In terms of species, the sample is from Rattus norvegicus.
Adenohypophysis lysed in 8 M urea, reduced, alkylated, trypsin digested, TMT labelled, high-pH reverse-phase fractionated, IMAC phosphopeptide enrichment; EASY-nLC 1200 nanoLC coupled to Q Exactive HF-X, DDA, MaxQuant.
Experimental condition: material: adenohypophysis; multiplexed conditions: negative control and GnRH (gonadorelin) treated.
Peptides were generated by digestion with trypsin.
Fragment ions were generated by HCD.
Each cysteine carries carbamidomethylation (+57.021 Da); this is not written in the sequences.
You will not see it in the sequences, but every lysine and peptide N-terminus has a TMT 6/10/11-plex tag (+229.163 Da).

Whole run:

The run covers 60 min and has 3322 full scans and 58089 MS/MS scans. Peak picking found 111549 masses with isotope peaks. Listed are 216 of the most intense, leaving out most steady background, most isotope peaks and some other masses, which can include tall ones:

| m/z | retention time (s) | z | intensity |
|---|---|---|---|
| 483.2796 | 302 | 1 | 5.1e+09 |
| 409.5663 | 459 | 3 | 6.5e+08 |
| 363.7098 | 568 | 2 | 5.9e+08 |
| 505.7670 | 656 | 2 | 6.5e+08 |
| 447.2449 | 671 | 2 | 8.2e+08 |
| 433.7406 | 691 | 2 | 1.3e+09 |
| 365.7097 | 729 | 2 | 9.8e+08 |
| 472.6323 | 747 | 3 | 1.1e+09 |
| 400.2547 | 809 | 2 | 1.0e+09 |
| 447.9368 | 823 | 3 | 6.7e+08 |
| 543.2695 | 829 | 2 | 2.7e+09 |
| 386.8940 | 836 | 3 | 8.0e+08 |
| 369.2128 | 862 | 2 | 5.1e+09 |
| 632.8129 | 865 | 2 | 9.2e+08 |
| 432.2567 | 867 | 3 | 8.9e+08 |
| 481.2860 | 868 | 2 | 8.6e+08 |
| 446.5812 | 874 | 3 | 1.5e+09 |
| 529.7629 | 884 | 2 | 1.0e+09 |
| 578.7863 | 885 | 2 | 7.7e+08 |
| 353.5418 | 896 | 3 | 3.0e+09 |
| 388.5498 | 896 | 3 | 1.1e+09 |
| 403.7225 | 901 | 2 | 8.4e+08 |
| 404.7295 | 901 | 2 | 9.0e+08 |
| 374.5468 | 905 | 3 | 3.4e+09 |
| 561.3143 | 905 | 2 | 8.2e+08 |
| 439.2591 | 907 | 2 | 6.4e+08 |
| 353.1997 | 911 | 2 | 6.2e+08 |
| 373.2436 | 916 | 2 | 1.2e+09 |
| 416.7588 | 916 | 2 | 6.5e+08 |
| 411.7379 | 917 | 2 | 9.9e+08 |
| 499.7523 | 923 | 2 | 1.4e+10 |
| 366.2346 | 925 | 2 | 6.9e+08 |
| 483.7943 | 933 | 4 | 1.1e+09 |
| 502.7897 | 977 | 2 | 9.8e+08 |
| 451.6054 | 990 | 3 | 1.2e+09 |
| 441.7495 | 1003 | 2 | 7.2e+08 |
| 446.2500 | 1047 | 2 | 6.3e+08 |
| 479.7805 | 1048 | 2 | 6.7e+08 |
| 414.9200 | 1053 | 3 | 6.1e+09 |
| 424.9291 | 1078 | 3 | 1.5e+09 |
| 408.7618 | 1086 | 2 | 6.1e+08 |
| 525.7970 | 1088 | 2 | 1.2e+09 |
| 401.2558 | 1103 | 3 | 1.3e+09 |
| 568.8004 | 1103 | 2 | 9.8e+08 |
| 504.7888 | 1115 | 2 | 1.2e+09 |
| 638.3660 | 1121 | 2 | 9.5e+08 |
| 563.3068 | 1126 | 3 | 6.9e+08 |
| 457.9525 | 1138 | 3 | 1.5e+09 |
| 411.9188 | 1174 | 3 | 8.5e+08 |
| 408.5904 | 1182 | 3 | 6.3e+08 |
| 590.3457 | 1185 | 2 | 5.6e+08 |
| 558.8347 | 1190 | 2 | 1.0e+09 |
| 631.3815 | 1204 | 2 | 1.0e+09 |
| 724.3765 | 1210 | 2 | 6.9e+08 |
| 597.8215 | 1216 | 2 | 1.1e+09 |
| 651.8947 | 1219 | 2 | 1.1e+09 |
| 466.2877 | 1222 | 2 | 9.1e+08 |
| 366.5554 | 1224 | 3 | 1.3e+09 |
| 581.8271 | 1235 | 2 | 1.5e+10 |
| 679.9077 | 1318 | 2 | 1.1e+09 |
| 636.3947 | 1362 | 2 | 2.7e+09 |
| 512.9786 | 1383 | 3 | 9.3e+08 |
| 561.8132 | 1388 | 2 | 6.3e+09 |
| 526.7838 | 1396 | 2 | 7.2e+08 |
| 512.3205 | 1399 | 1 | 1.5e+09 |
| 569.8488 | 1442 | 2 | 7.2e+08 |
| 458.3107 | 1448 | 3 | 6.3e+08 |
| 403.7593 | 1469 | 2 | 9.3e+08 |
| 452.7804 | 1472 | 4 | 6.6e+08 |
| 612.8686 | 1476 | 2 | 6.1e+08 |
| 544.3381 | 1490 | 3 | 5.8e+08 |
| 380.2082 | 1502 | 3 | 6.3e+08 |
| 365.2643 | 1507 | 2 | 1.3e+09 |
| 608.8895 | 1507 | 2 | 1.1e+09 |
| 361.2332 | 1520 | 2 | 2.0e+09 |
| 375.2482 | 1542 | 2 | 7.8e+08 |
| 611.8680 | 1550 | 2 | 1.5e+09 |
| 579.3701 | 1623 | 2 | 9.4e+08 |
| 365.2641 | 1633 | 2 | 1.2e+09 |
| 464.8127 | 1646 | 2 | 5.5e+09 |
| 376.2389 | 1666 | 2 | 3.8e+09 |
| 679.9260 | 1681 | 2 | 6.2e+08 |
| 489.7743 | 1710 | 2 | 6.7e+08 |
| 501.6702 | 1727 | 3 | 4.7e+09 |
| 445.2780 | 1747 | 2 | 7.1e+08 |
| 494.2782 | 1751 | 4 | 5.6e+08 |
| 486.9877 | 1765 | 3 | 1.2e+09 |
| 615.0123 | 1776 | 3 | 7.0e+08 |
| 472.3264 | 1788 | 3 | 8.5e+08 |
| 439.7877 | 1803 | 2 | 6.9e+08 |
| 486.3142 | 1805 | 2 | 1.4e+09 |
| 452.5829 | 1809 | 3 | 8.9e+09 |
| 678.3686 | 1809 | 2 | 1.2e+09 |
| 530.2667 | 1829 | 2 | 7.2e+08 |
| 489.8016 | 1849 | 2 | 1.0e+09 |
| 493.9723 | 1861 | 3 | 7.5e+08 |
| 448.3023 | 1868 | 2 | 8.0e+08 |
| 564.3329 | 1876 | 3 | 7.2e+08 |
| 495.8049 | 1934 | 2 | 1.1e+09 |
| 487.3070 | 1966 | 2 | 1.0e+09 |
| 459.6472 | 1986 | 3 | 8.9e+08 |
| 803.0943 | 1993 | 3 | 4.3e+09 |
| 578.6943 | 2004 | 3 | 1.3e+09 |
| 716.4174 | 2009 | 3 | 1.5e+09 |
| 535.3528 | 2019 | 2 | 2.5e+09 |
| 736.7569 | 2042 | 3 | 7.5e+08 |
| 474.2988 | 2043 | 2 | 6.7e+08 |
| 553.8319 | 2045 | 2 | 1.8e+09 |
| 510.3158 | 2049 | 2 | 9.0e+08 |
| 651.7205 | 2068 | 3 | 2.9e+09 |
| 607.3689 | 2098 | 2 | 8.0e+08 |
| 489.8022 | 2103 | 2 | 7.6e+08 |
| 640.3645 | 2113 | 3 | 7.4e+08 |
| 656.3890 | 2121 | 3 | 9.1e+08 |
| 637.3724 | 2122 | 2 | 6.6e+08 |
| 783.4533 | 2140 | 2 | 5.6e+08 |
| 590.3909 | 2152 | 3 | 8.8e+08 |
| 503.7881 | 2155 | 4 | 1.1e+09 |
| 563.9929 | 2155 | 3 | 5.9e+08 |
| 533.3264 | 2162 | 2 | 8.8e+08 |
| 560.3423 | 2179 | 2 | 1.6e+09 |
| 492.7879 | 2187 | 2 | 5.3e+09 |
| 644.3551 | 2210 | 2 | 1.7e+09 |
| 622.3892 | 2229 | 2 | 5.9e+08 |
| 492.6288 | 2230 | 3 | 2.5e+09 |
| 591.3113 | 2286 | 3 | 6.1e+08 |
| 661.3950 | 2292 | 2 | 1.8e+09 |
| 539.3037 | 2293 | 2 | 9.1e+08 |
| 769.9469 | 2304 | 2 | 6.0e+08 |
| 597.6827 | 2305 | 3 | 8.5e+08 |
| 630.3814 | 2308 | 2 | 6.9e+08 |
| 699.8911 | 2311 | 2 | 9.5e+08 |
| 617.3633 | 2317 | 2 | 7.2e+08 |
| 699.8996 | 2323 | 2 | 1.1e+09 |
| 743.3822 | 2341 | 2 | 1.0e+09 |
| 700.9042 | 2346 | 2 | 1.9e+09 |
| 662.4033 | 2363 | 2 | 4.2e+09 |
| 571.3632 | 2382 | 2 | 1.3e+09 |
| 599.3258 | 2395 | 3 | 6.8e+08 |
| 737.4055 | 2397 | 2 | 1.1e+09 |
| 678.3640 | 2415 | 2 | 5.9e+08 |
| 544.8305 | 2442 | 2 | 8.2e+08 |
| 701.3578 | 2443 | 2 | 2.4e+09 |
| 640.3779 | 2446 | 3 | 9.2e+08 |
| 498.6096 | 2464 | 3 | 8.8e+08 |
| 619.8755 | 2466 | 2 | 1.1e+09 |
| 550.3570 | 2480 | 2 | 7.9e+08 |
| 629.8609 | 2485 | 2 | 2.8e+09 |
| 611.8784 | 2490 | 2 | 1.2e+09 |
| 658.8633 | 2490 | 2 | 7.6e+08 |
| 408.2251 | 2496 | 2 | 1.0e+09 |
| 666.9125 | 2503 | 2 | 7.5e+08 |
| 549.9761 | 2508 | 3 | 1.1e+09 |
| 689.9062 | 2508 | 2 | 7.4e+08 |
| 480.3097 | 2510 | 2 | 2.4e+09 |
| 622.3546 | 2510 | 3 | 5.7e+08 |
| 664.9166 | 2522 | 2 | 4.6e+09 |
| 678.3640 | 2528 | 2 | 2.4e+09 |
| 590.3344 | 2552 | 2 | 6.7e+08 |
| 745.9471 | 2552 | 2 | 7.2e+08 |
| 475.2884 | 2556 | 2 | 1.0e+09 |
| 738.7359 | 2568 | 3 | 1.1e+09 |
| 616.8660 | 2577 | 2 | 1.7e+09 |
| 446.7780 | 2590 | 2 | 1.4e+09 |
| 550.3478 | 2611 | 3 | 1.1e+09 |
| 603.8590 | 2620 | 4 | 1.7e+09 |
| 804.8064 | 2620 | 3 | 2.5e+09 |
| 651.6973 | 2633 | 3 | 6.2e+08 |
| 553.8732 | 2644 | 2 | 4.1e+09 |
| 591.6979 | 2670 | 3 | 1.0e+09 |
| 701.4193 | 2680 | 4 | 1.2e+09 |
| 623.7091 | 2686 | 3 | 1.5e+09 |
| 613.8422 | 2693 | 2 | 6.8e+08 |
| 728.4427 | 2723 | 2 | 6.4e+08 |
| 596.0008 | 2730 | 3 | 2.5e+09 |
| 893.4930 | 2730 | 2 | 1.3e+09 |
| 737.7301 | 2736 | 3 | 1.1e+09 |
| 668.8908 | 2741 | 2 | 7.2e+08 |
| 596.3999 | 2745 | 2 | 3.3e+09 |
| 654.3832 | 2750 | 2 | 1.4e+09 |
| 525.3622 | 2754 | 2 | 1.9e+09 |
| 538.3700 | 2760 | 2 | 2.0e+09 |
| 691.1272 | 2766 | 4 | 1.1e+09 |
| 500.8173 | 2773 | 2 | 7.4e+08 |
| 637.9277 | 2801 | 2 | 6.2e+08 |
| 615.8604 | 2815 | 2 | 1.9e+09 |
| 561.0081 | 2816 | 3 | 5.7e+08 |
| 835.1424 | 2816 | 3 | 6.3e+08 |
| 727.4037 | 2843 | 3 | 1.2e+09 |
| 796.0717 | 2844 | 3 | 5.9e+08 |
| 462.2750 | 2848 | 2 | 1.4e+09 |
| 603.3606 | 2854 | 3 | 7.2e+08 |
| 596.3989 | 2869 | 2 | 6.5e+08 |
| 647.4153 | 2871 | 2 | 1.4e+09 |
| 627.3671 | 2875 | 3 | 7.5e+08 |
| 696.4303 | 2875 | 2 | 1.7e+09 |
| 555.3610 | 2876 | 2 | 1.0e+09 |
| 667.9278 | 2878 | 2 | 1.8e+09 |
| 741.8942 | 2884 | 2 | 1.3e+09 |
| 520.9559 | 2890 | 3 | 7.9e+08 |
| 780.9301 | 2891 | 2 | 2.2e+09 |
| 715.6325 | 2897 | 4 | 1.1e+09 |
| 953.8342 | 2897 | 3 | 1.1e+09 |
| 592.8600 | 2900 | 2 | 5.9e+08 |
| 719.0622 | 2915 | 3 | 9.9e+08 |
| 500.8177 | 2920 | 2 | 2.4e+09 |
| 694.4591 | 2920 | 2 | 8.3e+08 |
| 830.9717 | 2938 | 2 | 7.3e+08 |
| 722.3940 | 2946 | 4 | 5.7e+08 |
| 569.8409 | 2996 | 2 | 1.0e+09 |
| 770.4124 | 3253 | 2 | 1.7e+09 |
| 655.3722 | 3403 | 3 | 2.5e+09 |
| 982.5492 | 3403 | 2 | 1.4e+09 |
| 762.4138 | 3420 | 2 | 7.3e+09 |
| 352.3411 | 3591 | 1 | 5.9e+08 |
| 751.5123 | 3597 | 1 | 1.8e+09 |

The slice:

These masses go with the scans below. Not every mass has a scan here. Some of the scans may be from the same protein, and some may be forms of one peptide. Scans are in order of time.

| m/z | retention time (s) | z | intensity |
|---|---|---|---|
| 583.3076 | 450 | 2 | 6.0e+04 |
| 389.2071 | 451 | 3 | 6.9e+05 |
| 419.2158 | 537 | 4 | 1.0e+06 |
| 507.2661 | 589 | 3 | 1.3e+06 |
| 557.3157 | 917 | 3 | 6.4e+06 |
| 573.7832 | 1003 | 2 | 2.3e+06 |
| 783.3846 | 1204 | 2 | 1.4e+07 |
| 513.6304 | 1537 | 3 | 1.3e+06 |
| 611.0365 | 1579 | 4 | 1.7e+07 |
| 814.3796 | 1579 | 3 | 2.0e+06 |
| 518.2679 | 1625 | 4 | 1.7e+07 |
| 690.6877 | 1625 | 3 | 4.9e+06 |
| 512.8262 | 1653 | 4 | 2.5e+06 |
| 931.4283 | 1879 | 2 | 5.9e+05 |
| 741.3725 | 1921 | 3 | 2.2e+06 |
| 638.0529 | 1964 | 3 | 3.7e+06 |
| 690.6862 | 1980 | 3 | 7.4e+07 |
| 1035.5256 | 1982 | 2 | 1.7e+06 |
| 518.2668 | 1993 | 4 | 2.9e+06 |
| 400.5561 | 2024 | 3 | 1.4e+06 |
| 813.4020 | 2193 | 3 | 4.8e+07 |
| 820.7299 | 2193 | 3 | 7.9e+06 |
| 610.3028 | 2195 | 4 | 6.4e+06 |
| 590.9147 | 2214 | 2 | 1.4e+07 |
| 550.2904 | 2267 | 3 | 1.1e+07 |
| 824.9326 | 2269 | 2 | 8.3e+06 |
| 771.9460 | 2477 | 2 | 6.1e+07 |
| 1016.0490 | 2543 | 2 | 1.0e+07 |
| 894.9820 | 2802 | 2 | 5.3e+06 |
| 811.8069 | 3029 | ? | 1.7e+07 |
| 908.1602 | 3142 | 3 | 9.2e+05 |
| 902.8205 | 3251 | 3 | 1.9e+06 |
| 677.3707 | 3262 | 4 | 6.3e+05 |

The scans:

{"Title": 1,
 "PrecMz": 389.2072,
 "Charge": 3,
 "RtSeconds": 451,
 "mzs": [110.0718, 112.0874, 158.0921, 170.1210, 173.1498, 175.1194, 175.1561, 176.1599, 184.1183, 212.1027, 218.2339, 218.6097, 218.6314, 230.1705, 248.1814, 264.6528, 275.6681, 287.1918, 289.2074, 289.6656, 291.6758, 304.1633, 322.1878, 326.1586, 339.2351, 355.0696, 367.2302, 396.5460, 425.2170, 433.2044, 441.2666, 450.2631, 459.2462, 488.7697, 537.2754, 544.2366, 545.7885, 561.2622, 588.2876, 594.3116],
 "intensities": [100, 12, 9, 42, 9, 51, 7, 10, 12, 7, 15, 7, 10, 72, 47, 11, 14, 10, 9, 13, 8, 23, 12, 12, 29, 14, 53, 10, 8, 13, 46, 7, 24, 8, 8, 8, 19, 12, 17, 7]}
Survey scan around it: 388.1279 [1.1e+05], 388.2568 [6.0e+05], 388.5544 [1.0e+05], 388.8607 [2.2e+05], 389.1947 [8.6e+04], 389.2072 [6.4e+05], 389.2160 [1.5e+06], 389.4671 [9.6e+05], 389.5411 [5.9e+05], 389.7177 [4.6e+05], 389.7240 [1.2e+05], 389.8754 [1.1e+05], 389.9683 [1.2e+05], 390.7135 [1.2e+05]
Peaks accounted for:
110.0718,imm H
112.0874,imm R-17
158.0921,y1-17
175.1194,y1
230.1705,cleaved tag
287.1918,b1
289.6656,b4^2
322.1878,y2
441.2666,b3
459.2462,y3
588.2876,y4
Leading candidate: GPGHEHFR (0.99)

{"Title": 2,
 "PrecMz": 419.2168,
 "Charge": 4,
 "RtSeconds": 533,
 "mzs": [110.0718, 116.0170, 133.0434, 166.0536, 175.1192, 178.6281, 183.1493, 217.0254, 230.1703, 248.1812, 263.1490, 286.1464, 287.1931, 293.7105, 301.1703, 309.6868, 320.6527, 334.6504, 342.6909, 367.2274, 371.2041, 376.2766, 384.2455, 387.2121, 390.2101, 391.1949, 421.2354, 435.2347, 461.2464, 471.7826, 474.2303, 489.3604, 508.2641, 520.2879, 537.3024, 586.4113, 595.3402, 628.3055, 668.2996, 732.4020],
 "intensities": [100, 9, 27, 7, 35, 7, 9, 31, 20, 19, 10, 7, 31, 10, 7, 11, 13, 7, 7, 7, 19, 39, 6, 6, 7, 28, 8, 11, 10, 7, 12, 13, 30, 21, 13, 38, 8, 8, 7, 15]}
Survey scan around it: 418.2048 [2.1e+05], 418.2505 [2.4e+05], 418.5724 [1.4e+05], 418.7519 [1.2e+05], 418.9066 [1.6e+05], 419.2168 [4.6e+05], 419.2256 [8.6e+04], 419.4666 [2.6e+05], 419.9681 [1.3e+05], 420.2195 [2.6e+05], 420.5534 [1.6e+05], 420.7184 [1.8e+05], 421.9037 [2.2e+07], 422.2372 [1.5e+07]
Peaks accounted for:
110.0718,imm H
175.1192,y1
230.1703,cleaved tag
287.1931,b1
384.2455,b2
391.1949,y3
435.2347,b6^2
474.2303,y4-64
520.2879,b8^2
595.3402,b4
628.3055,y6-64
732.4020,b5
Leading candidate: GPPNHHLGPM(+15.99)SER (0.99)

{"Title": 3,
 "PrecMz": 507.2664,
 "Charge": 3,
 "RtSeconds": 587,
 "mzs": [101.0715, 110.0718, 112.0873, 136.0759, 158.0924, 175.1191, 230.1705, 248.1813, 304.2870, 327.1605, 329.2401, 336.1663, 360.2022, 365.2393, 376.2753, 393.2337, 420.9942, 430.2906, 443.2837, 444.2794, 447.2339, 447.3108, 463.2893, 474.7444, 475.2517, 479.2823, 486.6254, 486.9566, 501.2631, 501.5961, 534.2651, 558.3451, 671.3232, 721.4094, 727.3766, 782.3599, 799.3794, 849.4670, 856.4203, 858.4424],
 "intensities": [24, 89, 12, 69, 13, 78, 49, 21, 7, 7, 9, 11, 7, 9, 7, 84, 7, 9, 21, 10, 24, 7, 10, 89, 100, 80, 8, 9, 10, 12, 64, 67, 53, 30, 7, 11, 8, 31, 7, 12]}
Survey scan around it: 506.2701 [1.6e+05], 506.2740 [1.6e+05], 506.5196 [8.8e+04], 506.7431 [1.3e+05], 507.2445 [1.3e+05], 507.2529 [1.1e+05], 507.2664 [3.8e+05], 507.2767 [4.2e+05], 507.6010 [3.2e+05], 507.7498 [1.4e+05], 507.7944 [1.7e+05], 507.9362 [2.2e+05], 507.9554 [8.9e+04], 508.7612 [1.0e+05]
Peaks accounted for:
101.0715,imm Q
110.0718,imm H
112.0873,imm R-17
136.0759,imm Y
158.0924,y1-17
175.1191,y1
230.1705,cleaved tag
327.1605,y6-18^2
329.2401,b1
336.1663,y6^2
360.2022,y3
430.2906,b2
447.2339,y4
501.2631,precursor-18^3
501.5961,precursor-17^3
534.2651,y5
558.3451,b3
671.3232,y6
721.4094,b4
782.3599,y7-17
799.3794,y7
849.4670,b5
Leading candidate: VTQYQHSSGQR (0.99)

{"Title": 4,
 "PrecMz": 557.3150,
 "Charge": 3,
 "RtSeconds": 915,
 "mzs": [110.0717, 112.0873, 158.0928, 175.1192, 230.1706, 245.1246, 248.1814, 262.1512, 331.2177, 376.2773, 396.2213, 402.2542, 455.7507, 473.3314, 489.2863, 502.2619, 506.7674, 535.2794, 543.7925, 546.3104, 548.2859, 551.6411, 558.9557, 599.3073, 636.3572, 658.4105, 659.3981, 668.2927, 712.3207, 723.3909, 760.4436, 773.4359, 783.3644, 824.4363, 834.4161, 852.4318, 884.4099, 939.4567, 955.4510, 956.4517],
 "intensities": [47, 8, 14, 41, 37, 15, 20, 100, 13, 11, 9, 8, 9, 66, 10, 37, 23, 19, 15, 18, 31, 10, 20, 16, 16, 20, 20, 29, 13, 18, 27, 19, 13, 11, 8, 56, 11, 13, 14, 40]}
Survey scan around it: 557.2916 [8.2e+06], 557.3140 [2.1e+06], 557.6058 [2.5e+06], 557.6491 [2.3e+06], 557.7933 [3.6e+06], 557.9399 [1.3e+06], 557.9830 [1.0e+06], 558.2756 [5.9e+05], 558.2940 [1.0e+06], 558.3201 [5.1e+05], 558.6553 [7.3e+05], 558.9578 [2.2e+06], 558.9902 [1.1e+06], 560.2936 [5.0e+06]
Peaks accounted for:
110.0717,imm H
230.1706,cleaved tag
376.2773,y1
455.7507,y6^2
473.3314,y2
506.7674,b7^2
535.2794,b8^2
546.3104,b3
551.6411,precursor-17^3
599.3073,b9^2
658.4105,y4
659.3981,b4
760.4436,b5
773.4359,y5
Leading candidate: STQLTHDGQPK (0.98)
Likely co-fragmented peptide: TASFSESR, charge 2, m/z 557.29; its peaks: y1 175.1192, y2 262.1512, b2 402.2542, b3 489.2863, b4 636.3572, b5 723.3909, y7 783.3644, b6 852.4318

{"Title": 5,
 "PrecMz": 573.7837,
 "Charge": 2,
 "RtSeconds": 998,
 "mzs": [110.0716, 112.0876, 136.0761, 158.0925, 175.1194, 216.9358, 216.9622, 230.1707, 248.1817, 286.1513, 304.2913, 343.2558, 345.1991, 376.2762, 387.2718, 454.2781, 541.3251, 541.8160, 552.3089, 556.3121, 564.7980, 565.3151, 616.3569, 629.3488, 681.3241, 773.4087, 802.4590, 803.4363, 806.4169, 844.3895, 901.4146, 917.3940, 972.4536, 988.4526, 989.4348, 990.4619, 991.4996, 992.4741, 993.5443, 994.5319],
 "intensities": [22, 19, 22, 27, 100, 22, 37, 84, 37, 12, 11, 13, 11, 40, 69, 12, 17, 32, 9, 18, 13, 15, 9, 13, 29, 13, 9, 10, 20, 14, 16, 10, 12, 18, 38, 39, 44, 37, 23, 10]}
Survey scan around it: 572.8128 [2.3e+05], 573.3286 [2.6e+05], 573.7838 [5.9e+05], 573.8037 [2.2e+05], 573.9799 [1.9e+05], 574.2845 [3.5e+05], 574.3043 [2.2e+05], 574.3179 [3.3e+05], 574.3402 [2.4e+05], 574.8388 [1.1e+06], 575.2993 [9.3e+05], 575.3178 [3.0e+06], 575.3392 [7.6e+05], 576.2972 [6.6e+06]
Peaks accounted for:
112.0876,imm R-17
136.0761,imm Y
158.0925,y1-17
175.1194,y1
230.1707,cleaved tag
286.1513,y3-17
681.3241,b4
844.3895,b5
901.4146,b6
972.4536,b7
Leading candidate: GYCAYGAR (0.95)

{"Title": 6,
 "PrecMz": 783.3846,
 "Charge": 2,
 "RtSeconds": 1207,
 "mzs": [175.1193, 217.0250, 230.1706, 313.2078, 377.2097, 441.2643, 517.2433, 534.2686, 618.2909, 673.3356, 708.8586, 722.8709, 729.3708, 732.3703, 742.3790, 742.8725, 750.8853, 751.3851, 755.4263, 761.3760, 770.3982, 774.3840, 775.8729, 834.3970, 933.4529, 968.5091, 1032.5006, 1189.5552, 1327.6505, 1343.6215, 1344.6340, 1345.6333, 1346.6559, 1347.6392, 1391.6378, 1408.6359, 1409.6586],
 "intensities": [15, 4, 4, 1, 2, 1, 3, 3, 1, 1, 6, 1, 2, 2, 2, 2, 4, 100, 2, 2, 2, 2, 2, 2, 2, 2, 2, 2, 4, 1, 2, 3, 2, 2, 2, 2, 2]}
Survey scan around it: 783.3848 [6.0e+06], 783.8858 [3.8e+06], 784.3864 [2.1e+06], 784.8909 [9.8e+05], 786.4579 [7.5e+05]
Peaks accounted for:
175.1193,y1
230.1706,cleaved tag
377.2097,b1
441.2643,b2-64
517.2433,y4-17
534.2686,y4
618.2909,y5-17
732.3703,y6
751.3851,precursor-64^2
770.3982,b6-64
774.3840,precursor-18^2
834.3970,b6
933.4529,y9
1032.5006,b8
1189.5552,y11
1327.6505,b11-64
1391.6378,b11
Leading candidate: M(+15.99)QQGGSPTPFDR (0.80)

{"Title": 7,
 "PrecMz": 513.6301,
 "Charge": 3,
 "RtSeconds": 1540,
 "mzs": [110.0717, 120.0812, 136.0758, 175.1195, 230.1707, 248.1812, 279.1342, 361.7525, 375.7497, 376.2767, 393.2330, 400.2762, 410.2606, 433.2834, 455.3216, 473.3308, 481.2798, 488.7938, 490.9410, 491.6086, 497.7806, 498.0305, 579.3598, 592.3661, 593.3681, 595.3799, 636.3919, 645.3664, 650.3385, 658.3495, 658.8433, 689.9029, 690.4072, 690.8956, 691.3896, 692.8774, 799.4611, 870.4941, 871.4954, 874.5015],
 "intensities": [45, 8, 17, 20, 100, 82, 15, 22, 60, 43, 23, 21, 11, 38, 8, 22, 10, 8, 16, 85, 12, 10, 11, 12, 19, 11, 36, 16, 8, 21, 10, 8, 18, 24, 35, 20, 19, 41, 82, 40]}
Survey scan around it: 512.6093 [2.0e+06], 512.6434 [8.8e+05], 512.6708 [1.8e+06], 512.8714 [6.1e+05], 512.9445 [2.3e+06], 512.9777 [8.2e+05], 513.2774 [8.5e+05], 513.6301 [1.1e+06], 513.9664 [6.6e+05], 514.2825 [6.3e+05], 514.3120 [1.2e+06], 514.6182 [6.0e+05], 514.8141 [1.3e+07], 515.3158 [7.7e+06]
Peaks accounted for:
120.0812,imm F
136.0758,imm Y
230.1707,cleaved tag
376.2767,y1
488.7938,y6^2
636.3919,y3
650.3385,b4
Leading candidate: GFESPRPYK (0.90)

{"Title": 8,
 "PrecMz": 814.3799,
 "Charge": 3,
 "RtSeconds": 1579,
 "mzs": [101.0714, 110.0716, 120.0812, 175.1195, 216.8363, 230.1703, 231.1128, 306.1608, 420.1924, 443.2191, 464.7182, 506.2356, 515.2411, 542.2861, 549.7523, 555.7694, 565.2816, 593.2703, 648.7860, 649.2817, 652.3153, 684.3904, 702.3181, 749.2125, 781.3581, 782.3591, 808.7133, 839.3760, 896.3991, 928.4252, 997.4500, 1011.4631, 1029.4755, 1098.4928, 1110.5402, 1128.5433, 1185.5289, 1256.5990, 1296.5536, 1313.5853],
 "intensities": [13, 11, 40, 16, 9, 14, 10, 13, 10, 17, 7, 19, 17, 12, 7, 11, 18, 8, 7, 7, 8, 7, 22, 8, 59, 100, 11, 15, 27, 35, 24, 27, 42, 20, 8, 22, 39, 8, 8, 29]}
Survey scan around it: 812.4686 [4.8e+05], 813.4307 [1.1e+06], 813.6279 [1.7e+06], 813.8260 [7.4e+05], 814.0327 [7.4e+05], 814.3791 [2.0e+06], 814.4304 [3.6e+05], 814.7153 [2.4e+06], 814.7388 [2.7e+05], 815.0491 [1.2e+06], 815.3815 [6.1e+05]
Peaks accounted for:
101.0714,imm Q
110.0716,imm H
120.0812,imm F
175.1195,y1
230.1703,cleaved tag
306.1608,y2
420.1924,y6^2
443.2191,y3
542.2861,y4
549.7523,y9^2
565.2816,b3
593.2703,y10^2
648.7860,y11-17^2
649.2817,y11-17^2 M+1
652.3153,b4
702.3181,y5
781.3581,b5
839.3760,y6
896.3991,y7
928.4252,b6
997.4500,y8
1011.4631,b7-18
1029.4755,b7
1098.4928,y9
1110.5402,b8-18
1128.5433,b8
1185.5289,y10
1256.5990,b9
1296.5536,y11-17
1313.5853,y11
Leading candidate: YGDSEFTVQSTTGHCVHMR (0.99)

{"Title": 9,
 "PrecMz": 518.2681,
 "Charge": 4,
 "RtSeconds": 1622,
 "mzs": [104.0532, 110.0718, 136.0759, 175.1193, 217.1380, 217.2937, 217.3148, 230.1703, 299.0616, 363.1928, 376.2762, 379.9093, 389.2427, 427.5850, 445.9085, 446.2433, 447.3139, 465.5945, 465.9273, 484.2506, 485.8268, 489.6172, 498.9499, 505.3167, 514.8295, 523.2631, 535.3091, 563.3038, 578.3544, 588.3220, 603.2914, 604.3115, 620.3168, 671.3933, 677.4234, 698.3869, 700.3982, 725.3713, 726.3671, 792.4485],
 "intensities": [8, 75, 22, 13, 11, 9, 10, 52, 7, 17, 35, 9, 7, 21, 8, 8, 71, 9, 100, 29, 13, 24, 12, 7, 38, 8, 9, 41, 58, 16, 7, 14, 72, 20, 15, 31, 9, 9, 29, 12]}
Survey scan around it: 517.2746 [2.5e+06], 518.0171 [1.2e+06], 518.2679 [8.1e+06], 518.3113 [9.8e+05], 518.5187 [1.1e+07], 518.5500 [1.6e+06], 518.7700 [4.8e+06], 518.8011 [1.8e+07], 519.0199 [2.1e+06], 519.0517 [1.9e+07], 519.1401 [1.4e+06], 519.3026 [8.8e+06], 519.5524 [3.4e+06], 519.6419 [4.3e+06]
Peaks accounted for:
110.0718,imm H
136.0759,imm Y
175.1193,y1
230.1703,cleaved tag
445.9085,b7^3
446.2433,b7^3 M+1
484.2506,b8^3
523.2631,y4
535.3091,a3
563.3038,b3
588.3220,int(KDD)
603.2914,y5-17
620.3168,y5
726.3671,b4
Leading candidate: FGEYHKDDPNSFR (0.99)
Likely co-fragmented peptide: VINDKHDDVMAK, charge 4, m/z 518.80; its peaks: y1 376.2762, y2 447.3139, y3 578.3544, b4 671.3933, y4 677.4234, y5 792.4485

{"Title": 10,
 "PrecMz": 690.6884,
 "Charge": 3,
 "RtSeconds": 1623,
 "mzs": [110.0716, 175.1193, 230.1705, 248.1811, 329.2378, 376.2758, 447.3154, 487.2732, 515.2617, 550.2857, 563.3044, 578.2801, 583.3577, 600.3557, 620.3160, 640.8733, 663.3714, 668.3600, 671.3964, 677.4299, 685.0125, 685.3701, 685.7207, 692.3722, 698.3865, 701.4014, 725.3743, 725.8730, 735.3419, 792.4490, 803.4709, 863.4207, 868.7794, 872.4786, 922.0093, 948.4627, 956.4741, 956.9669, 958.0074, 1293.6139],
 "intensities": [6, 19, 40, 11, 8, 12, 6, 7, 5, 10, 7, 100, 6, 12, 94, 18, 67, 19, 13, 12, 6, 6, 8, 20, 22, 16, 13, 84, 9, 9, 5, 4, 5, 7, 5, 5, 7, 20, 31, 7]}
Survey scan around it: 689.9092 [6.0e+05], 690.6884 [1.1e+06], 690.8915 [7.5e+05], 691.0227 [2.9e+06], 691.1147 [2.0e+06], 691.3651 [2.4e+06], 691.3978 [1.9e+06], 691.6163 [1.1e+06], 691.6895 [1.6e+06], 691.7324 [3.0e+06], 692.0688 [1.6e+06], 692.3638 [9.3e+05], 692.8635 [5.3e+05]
The same neutral mass as scan 9, at another charge and at about the same time. The peaks in common include scan 9's b3, y1 and y5.
Peaks accounted for:
110.0716,imm H
175.1193,y1
230.1705,cleaved tag
563.3044,b3
620.3160,y5
668.3600,b7^2
685.0125,precursor-17^3
685.3701,int(KDDP)
725.3743,int(HKDD)
725.8730,b8^2
735.3419,y6
863.4207,b5
948.4627,b12^2
Leading candidate: FGEYHKDDPNSFR (0.90)

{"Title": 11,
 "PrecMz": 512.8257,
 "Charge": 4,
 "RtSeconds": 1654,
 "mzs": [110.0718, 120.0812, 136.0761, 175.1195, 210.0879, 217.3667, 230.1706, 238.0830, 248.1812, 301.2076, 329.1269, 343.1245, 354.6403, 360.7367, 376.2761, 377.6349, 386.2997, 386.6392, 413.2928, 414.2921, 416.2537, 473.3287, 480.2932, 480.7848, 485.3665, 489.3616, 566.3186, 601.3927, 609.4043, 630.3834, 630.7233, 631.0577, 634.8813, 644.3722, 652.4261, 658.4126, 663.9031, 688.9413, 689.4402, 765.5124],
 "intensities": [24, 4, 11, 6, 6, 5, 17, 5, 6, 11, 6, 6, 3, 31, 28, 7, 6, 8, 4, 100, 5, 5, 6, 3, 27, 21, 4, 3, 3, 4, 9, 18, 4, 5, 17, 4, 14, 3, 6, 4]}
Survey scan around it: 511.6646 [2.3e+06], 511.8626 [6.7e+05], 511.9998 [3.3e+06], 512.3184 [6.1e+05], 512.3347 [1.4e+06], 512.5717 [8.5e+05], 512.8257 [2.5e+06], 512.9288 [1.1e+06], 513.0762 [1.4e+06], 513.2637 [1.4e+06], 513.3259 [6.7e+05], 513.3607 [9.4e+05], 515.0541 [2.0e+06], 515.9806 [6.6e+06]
Peaks accounted for:
230.1706,cleaved tag
376.2761,y1
416.2537,b3^2
609.4043,y6^2
Leading candidate: KEDIKLEEK (0.55); alternatively KSNIPDLGIYLK (0.15)
More than one sequence is compatible with the scan.

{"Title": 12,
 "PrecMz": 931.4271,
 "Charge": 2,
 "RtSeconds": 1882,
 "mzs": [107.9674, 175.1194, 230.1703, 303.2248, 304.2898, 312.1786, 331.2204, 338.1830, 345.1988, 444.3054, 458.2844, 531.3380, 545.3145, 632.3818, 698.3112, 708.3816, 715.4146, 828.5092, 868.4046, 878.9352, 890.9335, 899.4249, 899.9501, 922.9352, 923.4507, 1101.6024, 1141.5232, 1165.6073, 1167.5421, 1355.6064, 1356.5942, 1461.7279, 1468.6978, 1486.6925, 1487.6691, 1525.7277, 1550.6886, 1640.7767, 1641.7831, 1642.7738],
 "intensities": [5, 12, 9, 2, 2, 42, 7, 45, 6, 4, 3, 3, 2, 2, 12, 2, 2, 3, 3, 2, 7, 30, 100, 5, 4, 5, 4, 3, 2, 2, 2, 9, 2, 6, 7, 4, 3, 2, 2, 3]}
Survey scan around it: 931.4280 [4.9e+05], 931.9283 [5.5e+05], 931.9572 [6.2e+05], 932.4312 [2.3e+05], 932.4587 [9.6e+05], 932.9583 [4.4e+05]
Peaks accounted for:
175.1194,y1
230.1703,cleaved tag
312.1786,y2
345.1988,b1
458.2844,b2
545.3145,b3
708.3816,b4
868.4046,b5
899.4249,precursor-64^2
1550.6886,b11
Leading candidate: DLSYCLSGM(+15.99)YDHR (0.99)

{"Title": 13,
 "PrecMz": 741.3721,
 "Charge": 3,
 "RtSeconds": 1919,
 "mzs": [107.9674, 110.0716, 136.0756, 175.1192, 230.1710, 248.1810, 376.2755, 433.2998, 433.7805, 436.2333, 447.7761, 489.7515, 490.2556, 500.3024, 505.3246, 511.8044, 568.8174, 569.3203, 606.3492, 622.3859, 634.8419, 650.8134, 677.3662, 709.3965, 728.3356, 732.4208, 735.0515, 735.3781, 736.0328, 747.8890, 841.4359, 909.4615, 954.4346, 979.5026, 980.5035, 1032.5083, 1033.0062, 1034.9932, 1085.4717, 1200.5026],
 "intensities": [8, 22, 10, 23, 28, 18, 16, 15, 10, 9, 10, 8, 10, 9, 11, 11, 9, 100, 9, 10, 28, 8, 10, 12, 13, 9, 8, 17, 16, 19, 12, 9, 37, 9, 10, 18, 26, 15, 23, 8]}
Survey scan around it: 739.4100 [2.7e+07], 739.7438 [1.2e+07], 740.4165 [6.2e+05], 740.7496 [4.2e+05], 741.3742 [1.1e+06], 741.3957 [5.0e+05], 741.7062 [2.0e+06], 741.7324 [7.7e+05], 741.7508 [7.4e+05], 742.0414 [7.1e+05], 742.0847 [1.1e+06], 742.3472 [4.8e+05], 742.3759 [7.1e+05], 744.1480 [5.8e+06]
Peaks accounted for:
136.0756,imm Y
175.1192,y1
230.1710,cleaved tag
436.2333,y3
447.7761,b4^2
511.8044,b5^2
569.3203,b6^2
634.8419,b7^2
728.3356,y5
747.8890,b9^2
954.4346,y7
1085.4717,y8
1200.5026,y9
Leading candidate: KSGYQDMPEYENFR (0.99)

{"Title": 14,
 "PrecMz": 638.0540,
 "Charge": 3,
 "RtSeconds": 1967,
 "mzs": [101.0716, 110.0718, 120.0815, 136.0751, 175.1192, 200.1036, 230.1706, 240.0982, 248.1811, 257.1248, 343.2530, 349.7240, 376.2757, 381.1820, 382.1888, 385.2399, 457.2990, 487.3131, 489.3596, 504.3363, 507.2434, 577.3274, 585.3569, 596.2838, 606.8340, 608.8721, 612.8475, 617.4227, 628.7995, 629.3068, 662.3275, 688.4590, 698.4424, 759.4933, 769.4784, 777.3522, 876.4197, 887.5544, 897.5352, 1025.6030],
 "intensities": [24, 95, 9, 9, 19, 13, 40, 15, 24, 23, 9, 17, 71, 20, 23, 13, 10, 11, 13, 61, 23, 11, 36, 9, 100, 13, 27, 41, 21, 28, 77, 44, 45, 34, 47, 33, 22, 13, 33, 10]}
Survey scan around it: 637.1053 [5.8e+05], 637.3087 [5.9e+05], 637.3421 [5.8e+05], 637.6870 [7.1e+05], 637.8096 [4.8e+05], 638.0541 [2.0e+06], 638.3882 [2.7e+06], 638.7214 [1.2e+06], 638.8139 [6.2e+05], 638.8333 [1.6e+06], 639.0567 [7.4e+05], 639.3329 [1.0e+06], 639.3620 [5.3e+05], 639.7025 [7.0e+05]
Peaks accounted for:
101.0716,imm Q
230.1706,cleaved tag
376.2757,y1
457.2990,b2
487.3131,y2-17
504.3363,y2
585.3569,b3
617.4227,y3
688.4590,y4
698.4424,b4
759.4933,y5
769.4784,b5
887.5544,y6
897.5352,b6
1025.6030,b7
Leading candidate: QVQLAQQQAALQK (0.99)

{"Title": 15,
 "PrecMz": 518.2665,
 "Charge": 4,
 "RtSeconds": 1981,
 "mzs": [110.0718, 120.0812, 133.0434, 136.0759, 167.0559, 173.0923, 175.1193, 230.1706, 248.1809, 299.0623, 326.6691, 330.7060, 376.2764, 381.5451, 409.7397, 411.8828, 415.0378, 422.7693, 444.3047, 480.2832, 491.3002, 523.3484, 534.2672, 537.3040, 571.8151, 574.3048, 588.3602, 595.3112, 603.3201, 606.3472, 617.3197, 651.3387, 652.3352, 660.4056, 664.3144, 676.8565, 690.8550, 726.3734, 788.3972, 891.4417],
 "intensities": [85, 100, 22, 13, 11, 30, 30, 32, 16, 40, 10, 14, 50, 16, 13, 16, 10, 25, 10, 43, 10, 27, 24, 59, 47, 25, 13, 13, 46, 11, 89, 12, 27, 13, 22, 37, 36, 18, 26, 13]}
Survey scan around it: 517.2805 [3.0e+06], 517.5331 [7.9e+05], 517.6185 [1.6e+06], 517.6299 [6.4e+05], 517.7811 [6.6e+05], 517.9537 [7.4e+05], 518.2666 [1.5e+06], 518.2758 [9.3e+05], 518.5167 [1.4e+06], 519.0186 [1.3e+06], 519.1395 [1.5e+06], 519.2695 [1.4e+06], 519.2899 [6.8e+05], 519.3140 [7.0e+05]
Peaks accounted for:
110.0718,imm H
120.0812,imm F
175.1193,y1
230.1706,cleaved tag
534.2672,y4
617.3197,b10-18^2
Leading candidate: NVLGHMQQGGSPTPFDR (0.60)

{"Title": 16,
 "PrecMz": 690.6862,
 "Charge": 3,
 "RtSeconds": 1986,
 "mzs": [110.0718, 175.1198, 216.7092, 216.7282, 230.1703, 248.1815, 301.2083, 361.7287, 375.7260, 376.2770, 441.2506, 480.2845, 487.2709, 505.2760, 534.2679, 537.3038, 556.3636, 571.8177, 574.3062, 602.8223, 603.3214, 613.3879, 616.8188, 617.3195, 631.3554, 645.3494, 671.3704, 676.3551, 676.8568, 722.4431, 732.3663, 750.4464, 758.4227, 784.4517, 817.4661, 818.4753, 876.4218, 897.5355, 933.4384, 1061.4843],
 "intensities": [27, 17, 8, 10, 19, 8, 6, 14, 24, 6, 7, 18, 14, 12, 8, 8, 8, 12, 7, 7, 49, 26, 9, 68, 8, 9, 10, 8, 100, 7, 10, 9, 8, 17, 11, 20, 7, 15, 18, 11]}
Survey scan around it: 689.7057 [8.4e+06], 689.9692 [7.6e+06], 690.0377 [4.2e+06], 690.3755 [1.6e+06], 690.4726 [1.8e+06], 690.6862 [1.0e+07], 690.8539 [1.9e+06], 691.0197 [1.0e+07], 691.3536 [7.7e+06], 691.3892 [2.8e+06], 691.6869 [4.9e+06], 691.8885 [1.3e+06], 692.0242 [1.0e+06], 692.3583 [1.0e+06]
Peaks accounted for:
110.0718,imm H
175.1198,y1
230.1703,cleaved tag
375.7260,b5^2
441.2506,b6^2
505.2760,b7^2
534.2679,y4
556.3636,b3
613.3879,b4
617.3195,b10-18^2
732.3663,y6
750.4464,b5
876.4218,y8
933.4384,y9
Leading candidate: NVLGHMQQGGSPTPFDR (0.99)

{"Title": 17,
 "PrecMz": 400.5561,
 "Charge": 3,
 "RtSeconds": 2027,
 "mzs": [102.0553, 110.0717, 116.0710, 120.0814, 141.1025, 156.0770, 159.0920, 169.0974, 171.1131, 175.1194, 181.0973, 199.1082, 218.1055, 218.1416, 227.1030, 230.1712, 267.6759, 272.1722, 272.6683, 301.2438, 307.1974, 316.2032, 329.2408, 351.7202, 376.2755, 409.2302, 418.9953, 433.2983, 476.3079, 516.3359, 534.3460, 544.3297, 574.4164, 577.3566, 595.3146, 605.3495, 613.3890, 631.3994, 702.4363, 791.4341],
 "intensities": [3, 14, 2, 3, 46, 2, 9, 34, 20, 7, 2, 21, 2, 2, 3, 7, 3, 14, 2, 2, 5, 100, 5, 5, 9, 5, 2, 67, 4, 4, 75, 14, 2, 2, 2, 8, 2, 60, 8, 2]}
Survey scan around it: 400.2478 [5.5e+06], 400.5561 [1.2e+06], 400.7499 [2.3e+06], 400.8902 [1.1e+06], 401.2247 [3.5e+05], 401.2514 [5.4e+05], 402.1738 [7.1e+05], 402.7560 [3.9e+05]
Peaks accounted for:
102.0553,imm E
110.0717,imm H
120.0814,imm F
159.0920,imm W
175.1194,y1
199.1082,y4^3
230.1712,cleaved tag
272.1722,y2
301.2438,a1
329.2408,b1
409.2302,y3
476.3079,b2
577.3566,a3
595.3146,y4
605.3495,b3
791.4341,b4
Leading candidate: VFEWHPR (0.90)

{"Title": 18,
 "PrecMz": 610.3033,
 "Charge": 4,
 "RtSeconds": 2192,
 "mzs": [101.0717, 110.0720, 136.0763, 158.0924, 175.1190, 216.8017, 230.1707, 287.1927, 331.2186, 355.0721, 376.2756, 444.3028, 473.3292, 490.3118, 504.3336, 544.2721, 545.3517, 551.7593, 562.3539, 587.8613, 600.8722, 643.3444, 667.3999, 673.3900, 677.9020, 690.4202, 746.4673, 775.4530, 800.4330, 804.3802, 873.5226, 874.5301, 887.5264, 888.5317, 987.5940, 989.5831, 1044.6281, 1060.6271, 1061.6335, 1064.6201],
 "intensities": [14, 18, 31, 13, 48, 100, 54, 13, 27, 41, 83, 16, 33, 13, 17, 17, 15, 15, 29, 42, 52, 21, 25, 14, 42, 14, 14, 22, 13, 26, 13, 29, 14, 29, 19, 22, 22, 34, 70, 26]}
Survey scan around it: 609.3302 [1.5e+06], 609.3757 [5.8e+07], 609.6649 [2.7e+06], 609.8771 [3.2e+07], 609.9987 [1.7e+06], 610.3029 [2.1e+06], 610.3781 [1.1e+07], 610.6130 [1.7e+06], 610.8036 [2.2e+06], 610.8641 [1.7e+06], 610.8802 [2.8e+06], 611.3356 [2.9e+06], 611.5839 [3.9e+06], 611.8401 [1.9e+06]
Peaks accounted for:
101.0717,imm Q
230.1707,cleaved tag
287.1927,b1
376.2756,y1
544.2721,b3
562.3539,y2
643.3444,b4
673.3900,y3-17
690.4202,y3
Leading candidate: GPCVSENEIGTGGTCQWK (0.90)

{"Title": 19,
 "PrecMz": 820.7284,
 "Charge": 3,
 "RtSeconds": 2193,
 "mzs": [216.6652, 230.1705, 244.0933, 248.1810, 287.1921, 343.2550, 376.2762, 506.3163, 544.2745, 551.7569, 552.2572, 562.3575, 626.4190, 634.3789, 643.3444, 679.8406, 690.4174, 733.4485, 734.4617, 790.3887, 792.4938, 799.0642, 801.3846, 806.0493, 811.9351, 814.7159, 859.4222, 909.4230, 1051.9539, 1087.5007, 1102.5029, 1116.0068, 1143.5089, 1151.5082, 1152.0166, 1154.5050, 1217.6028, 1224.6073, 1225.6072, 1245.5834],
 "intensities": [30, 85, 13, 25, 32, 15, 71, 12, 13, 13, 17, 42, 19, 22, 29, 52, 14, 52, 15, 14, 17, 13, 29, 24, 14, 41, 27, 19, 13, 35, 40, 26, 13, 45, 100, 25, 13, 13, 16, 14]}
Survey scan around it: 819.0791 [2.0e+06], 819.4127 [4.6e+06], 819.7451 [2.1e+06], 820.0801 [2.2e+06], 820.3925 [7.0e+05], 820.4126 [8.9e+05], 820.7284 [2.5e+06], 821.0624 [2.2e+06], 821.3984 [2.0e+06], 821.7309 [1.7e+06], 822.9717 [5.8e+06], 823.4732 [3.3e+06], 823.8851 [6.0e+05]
Peaks accounted for: no assignments
Leading candidate: no peptide assigned

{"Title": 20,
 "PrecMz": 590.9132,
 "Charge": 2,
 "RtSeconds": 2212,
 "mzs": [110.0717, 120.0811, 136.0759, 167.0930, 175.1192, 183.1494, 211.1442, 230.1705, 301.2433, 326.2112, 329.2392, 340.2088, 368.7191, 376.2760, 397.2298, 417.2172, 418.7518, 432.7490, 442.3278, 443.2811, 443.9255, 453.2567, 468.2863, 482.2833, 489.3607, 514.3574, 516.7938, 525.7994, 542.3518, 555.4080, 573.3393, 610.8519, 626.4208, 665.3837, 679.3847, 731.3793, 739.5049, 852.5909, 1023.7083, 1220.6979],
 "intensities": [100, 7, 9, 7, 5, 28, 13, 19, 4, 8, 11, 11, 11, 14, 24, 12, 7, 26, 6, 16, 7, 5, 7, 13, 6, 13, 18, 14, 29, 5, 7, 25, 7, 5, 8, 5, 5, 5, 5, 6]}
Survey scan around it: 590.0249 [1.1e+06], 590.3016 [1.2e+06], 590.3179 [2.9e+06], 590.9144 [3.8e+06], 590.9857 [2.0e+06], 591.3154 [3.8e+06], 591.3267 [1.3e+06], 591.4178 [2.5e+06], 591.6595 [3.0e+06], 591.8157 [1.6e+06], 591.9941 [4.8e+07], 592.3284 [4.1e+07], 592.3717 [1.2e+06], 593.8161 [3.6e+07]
Peaks accounted for: no assignments
Leading candidate: unknown

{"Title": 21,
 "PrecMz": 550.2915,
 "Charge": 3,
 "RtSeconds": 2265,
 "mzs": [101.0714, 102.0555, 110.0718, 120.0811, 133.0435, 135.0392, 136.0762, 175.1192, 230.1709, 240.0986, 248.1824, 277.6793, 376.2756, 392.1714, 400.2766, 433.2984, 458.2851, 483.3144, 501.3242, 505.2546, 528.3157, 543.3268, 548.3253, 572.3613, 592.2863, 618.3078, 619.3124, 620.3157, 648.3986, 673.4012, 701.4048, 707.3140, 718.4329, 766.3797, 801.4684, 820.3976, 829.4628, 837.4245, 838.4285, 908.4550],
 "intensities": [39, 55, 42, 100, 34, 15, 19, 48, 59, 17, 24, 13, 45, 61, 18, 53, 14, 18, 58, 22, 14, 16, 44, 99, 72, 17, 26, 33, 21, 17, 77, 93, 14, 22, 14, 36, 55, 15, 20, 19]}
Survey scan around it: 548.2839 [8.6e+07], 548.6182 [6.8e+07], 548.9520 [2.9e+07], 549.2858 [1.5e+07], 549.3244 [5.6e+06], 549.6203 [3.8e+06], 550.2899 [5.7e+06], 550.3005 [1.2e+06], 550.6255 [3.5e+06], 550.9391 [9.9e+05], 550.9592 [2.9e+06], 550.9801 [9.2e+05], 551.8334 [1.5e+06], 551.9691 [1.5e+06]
Peaks accounted for:
101.0714,imm Q
102.0555,imm E
133.0435,imm C(cam)
175.1192,y1
230.1709,cleaved tag
392.1714,y3
400.2766,b2
483.3144,b3-18
501.3242,b3
505.2546,y4
572.3613,b4
592.2863,y5
701.4048,b5
707.3140,y6
801.4684,a6
820.3976,y7
829.4628,b6
Leading candidate: GITAEQLDSLGCR (0.99)

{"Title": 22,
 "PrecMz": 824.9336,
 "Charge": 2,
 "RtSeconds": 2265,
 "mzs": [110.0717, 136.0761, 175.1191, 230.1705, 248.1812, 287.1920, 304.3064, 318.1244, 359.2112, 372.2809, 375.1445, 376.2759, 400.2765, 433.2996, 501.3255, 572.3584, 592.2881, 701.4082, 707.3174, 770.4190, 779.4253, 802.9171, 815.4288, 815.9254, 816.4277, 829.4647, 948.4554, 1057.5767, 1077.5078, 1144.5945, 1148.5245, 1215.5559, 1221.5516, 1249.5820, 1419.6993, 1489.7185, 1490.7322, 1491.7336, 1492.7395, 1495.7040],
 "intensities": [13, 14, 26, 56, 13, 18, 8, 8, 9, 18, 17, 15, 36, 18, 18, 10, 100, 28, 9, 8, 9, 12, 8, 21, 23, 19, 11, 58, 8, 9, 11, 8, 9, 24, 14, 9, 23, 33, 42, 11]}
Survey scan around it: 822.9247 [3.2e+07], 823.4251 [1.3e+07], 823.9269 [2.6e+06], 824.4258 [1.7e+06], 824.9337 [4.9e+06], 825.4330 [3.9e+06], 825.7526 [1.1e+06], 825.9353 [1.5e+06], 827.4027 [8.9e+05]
Same neutral mass as scan 21, in a different charge state and at about the same time. Recurring here: that scan's b2, b3, b4, b5, b6, y1, y5 and y6.
Peaks accounted for:
175.1191,y1
230.1705,cleaved tag
287.1920,b1
318.1244,y2-17
372.2809,a2
375.1445,y3-17
400.2765,b2
501.3255,b3
572.3584,b4
592.2881,y5
701.4082,b5
707.3174,y6
815.9254,precursor-18^2
816.4277,precursor-17^2
829.4647,b6
948.4554,y8
1057.5767,b8
1077.5078,y9
1144.5945,b9
1148.5245,y10
1249.5820,y11
Leading candidate: GITAEQLDSLGCR (0.99)

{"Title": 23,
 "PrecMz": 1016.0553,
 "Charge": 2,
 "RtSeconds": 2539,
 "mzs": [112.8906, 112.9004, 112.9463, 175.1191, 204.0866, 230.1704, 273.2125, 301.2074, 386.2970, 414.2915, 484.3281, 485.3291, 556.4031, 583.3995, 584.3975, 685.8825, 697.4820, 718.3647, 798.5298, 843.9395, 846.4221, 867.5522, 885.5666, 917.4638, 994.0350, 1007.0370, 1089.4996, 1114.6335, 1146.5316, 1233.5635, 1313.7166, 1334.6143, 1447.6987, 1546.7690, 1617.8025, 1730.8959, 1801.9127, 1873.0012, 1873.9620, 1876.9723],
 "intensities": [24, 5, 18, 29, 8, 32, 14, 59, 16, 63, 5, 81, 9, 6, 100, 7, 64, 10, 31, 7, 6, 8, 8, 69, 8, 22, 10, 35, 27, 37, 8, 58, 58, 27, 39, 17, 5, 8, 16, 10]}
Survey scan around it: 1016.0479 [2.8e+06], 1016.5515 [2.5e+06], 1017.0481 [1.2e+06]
Peaks accounted for:
175.1191,y1
230.1704,cleaved tag
273.2125,a1
301.2074,b1
386.2970,a2
414.2915,b2
485.3291,b3
556.4031,a4
584.3975,b4
697.4820,b5
718.3647,y7
798.5298,b6
846.4221,y8
867.5522,b7-18
885.5666,b7
917.4638,y9
1007.0370,precursor-18^2
1114.6335,b10
1146.5316,y12
1233.5635,y13
1313.7166,b12
1334.6143,y14
1447.6987,y15
1546.7690,y16
1617.8025,y17
1730.8959,y18
Leading candidate: AIAVLTSGGDAQGMNAAVR (0.90)

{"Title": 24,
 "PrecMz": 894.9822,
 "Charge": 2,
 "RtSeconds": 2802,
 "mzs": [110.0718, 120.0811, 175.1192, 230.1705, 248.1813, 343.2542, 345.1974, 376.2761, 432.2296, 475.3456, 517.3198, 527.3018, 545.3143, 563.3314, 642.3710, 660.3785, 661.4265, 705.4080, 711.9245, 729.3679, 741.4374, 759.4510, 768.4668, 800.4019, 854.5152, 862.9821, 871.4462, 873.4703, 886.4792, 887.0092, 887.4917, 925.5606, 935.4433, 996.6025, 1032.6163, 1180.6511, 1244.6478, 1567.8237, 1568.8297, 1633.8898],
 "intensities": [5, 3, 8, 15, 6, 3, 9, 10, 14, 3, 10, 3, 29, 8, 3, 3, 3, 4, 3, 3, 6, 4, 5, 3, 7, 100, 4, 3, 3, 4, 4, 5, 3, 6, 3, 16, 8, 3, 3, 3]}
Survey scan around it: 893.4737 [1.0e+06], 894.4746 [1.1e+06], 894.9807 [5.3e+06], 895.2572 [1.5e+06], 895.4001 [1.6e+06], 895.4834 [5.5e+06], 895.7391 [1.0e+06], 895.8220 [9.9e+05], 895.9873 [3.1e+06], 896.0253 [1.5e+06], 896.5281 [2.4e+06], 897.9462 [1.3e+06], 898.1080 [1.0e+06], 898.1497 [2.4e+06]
Peaks accounted for:
175.1192,y1
230.1705,cleaved tag
345.1974,b1
432.2296,b2
517.3198,a3
527.3018,b3-18
545.3143,b3
642.3710,b4
729.3679,y6-64
741.4374,b5
800.4019,y7-64
854.5152,b6
862.9821,precursor-64^2
871.4462,y8-64
925.5606,b7
935.4433,y8
996.6025,b8
1180.6511,y11-64
1244.6478,y11
Leading candidate: DSLPVIAAPSM(+15.99)WTR (0.70); alternatively DSLPVIAAPSMW(+15.99)TR (0.20); alternatively DSLPVIAAP(+15.99)SMWTR (0.10)
The doubt is over which residue is modified.

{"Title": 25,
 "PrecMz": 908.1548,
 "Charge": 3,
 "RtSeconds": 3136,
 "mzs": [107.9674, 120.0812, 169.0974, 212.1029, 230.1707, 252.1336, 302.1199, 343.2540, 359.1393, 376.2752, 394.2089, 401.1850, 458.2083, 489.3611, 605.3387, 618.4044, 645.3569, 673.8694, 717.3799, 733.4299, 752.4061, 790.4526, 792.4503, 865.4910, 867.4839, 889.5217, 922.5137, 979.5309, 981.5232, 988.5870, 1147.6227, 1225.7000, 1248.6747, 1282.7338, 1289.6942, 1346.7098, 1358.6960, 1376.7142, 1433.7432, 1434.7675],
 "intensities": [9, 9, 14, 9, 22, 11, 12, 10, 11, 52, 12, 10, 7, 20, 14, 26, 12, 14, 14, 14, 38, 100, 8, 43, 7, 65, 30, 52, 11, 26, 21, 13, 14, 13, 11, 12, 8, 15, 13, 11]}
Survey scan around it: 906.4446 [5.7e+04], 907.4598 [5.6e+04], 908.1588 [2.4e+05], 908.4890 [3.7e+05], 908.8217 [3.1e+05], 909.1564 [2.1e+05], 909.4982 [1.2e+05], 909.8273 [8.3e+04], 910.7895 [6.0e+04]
Peaks accounted for:
120.0812,imm F
169.0974,int(PA)
212.1029,int(GGP)
230.1707,cleaved tag
302.1199,int(PGM(+15.99))
343.2540,b1
359.1393,int(GPGM(+15.99))
376.2752,y1
401.1850,int(PGM(+15.99)V)
489.3611,y2
605.3387,b3
618.4044,y3
645.3569,y10^2
673.8694,y11^2
733.4299,y4
752.4061,b4
790.4526,y5
865.4910,b5
889.5217,y6
922.5137,b6
979.5309,b7
988.5870,y7
1147.6227,b9
1225.7000,y10-64
1248.6747,b10
1289.6942,y10
1346.7098,y11
1358.6960,b11-18
1376.7142,b11
1433.7432,b12
Leading candidate: IMMFIGGPATQGPGM(+15.99)VVGDELK (0.99)

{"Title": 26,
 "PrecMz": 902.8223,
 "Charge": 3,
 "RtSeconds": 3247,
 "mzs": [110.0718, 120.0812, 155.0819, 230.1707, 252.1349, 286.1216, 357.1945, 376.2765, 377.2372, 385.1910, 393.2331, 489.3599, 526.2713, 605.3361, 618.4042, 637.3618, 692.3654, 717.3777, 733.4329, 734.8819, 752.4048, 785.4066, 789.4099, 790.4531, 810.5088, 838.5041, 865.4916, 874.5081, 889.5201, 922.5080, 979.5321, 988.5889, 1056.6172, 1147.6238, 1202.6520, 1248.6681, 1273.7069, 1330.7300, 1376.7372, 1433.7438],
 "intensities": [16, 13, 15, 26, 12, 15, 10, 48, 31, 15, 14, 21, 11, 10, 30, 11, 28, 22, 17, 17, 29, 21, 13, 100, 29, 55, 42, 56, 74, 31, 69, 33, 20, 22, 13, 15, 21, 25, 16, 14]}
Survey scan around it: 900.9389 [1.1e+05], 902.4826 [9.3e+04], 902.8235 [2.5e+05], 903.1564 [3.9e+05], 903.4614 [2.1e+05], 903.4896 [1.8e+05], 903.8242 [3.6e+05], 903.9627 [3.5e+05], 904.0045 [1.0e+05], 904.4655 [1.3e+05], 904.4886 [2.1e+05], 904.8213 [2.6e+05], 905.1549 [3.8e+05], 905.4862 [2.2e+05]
Against scan 25, this peptide measures about 16.00 Da lighter. Shared peaks include scan 25's b12, y1, y2, y3, y4, y5, y6 and y7. Moved by the same mass, divided by the ion's charge: scan 25's y10 to 1273.7069, y10^2 to 637.3618, y11 to 1330.7300.
Peaks accounted for:
120.0812,imm F
155.0819,int(GP)
230.1707,cleaved tag
286.1216,int(PGM)
376.2765,y1
385.1910,int(PGMV)
489.3599,y2
605.3361,b3
618.4042,y3
637.3618,y10^2
733.4329,y4
752.4048,b4
790.4531,y5
865.4916,b5
889.5201,y6
922.5080,b6
979.5321,b7
988.5889,y7
1147.6238,b9
1248.6681,b10
1273.7069,y10
1330.7300,y11
1376.7372,b11
1433.7438,b12
Leading candidate: IMMFIGGPATQGPGMVVGDELK (0.99)

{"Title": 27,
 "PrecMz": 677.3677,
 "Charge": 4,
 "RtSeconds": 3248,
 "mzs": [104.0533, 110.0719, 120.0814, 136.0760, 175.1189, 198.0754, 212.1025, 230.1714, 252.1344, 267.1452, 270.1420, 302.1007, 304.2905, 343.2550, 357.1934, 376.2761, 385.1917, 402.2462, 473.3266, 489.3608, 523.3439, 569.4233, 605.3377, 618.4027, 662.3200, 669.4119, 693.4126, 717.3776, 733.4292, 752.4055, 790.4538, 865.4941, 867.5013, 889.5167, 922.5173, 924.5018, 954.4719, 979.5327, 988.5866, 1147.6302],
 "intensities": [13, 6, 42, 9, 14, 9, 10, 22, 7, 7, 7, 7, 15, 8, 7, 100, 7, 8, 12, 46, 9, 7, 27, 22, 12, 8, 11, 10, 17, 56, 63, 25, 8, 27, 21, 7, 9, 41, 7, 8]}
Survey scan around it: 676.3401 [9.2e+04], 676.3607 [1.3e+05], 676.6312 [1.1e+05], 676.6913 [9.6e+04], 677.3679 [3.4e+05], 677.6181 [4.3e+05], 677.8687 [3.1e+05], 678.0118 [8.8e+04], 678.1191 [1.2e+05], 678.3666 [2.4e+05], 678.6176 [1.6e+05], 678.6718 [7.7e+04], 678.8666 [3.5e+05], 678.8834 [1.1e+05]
The same neutral mass as scan 26, at another charge and at about the same time. The peaks in common include that scan's b9, y1, y2, y3, y4, y5, y6 and y7.
Peaks accounted for:
104.0533,imm M
120.0814,imm F
212.1025,int(GGP)
230.1714,cleaved tag
302.1007,int(GDE)
343.2550,b1
376.2761,y1
385.1917,int(PGMV)
489.3608,y2
605.3377,b3
618.4027,y3
733.4292,y4
752.4055,b4
790.4538,y5
865.4941,b5
889.5167,y6
922.5173,b6
979.5327,b7
988.5866,y7
1147.6302,b9
Leading candidate: IMMFIGGPATQGPGMVVGDELK (0.99)

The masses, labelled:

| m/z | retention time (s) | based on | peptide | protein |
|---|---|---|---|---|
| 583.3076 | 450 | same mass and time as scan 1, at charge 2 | GPGHEHFR | Wdr33 |
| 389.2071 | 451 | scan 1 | GPGHEHFR | Wdr33 |
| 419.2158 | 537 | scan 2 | GPPNHHLGPM(+15.99)SER | Wdr33 |
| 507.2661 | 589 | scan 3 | VTQYQHSSGQR | Sec23a |
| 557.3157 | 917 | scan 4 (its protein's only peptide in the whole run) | STQLTHDGQPK | Bbx (rests on one peptide) |
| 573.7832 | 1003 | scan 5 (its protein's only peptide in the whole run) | GYCAYGAR | Mkrn2 (rests on one peptide) |
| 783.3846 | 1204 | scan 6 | M(+15.99)QQGGSPTPFDR (uncertain) | Pfkm, if the peptide is right |
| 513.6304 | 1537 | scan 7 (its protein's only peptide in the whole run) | GFESPRPYK | Taf2 (rests on one peptide) |
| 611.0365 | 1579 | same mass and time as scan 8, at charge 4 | YGDSEFTVQSTTGHCVHMR | Hnrnpf |
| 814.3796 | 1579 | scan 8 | YGDSEFTVQSTTGHCVHMR | Hnrnpf |
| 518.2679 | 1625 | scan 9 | FGEYHKDDPNSFR | Sec23a |
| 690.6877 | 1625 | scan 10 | FGEYHKDDPNSFR | Sec23a |
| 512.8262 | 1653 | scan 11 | KEDIKLEEK (uncertain) | Wdr33, if the peptide is right |
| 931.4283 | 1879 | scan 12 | DLSYCLSGM(+15.99)YDHR | Hnrnpf |
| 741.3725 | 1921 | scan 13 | KSGYQDMPEYENFR | Sec23a |
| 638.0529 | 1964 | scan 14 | QVQLAQQQAALQK | Acbd3 |
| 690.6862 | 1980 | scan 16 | NVLGHMQQGGSPTPFDR | Pfkm |
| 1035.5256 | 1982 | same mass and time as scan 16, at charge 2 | NVLGHMQQGGSPTPFDR | Pfkm |
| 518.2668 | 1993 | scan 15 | NVLGHMQQGGSPTPFDR (uncertain) | Pfkm, if the peptide is right |
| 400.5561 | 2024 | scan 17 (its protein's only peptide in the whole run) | VFEWHPR | Hk3 (rests on one peptide) |
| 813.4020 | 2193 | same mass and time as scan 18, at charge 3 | GPCVSENEIGTGGTCQWK | Sec23a |
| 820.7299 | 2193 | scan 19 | unlabelled | - |
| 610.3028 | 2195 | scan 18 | GPCVSENEIGTGGTCQWK | Sec23a |
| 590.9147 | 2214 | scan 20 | unlabelled | - |
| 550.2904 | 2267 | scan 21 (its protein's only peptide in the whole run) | GITAEQLDSLGCR | Qtrt1 (rests on one peptide) |
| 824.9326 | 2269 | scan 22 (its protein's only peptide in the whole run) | GITAEQLDSLGCR | Qtrt1 (rests on one peptide) |
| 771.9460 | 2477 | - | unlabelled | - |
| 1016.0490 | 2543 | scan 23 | AIAVLTSGGDAQGMNAAVR | Pfkm |
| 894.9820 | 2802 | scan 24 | DSLPVIAAPSM(+15.99)WTR (site uncertain) | Acbd3 |
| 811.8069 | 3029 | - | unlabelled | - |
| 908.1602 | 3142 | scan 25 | IMMFIGGPATQGPGM(+15.99)VVGDELK | Sec23a |
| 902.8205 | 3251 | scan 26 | IMMFIGGPATQGPGMVVGDELK | Sec23a |
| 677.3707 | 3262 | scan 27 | IMMFIGGPATQGPGMVVGDELK | Sec23a |

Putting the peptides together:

- Scans 1 and 2: 2 peptides of WD repeat domain 33 (Wdr33, A0ABK0M9S0). These scans cover residues 955-967 and 1184-1191 of its 1331 residues. Scan 11 may belong here too.
- Scans 3, 9, 10, 13, 18, 25, 26 and 27: 5 peptides of Protein transport protein SEC23 (Sec23a, F7F6X6). These scans cover residues 286-307, 430-447, 482-492, 557-569 and 669-682 of its 765 residues.
- Scans 8 and 12: 2 peptides of Heterogeneous nuclear ribonucleoprotein F (Hnrnpf, Q794E4). These scans cover residues 263-294 of its 415 residues.
- Scans 14 and 24: 2 peptides of Golgi resident protein GCP60 (Acbd3, Q7TNY6). These scans cover residues 291-303 and 361-374 of its 526 residues.
- Scans 16 and 23: 2 peptides of ATP-dependent 6-phosphofructokinase (Pfkm, A0A0G2KBC7). These scans cover residues 88-106 and 728-744 of its 851 residues. Scans 6 and 15 may belong here too.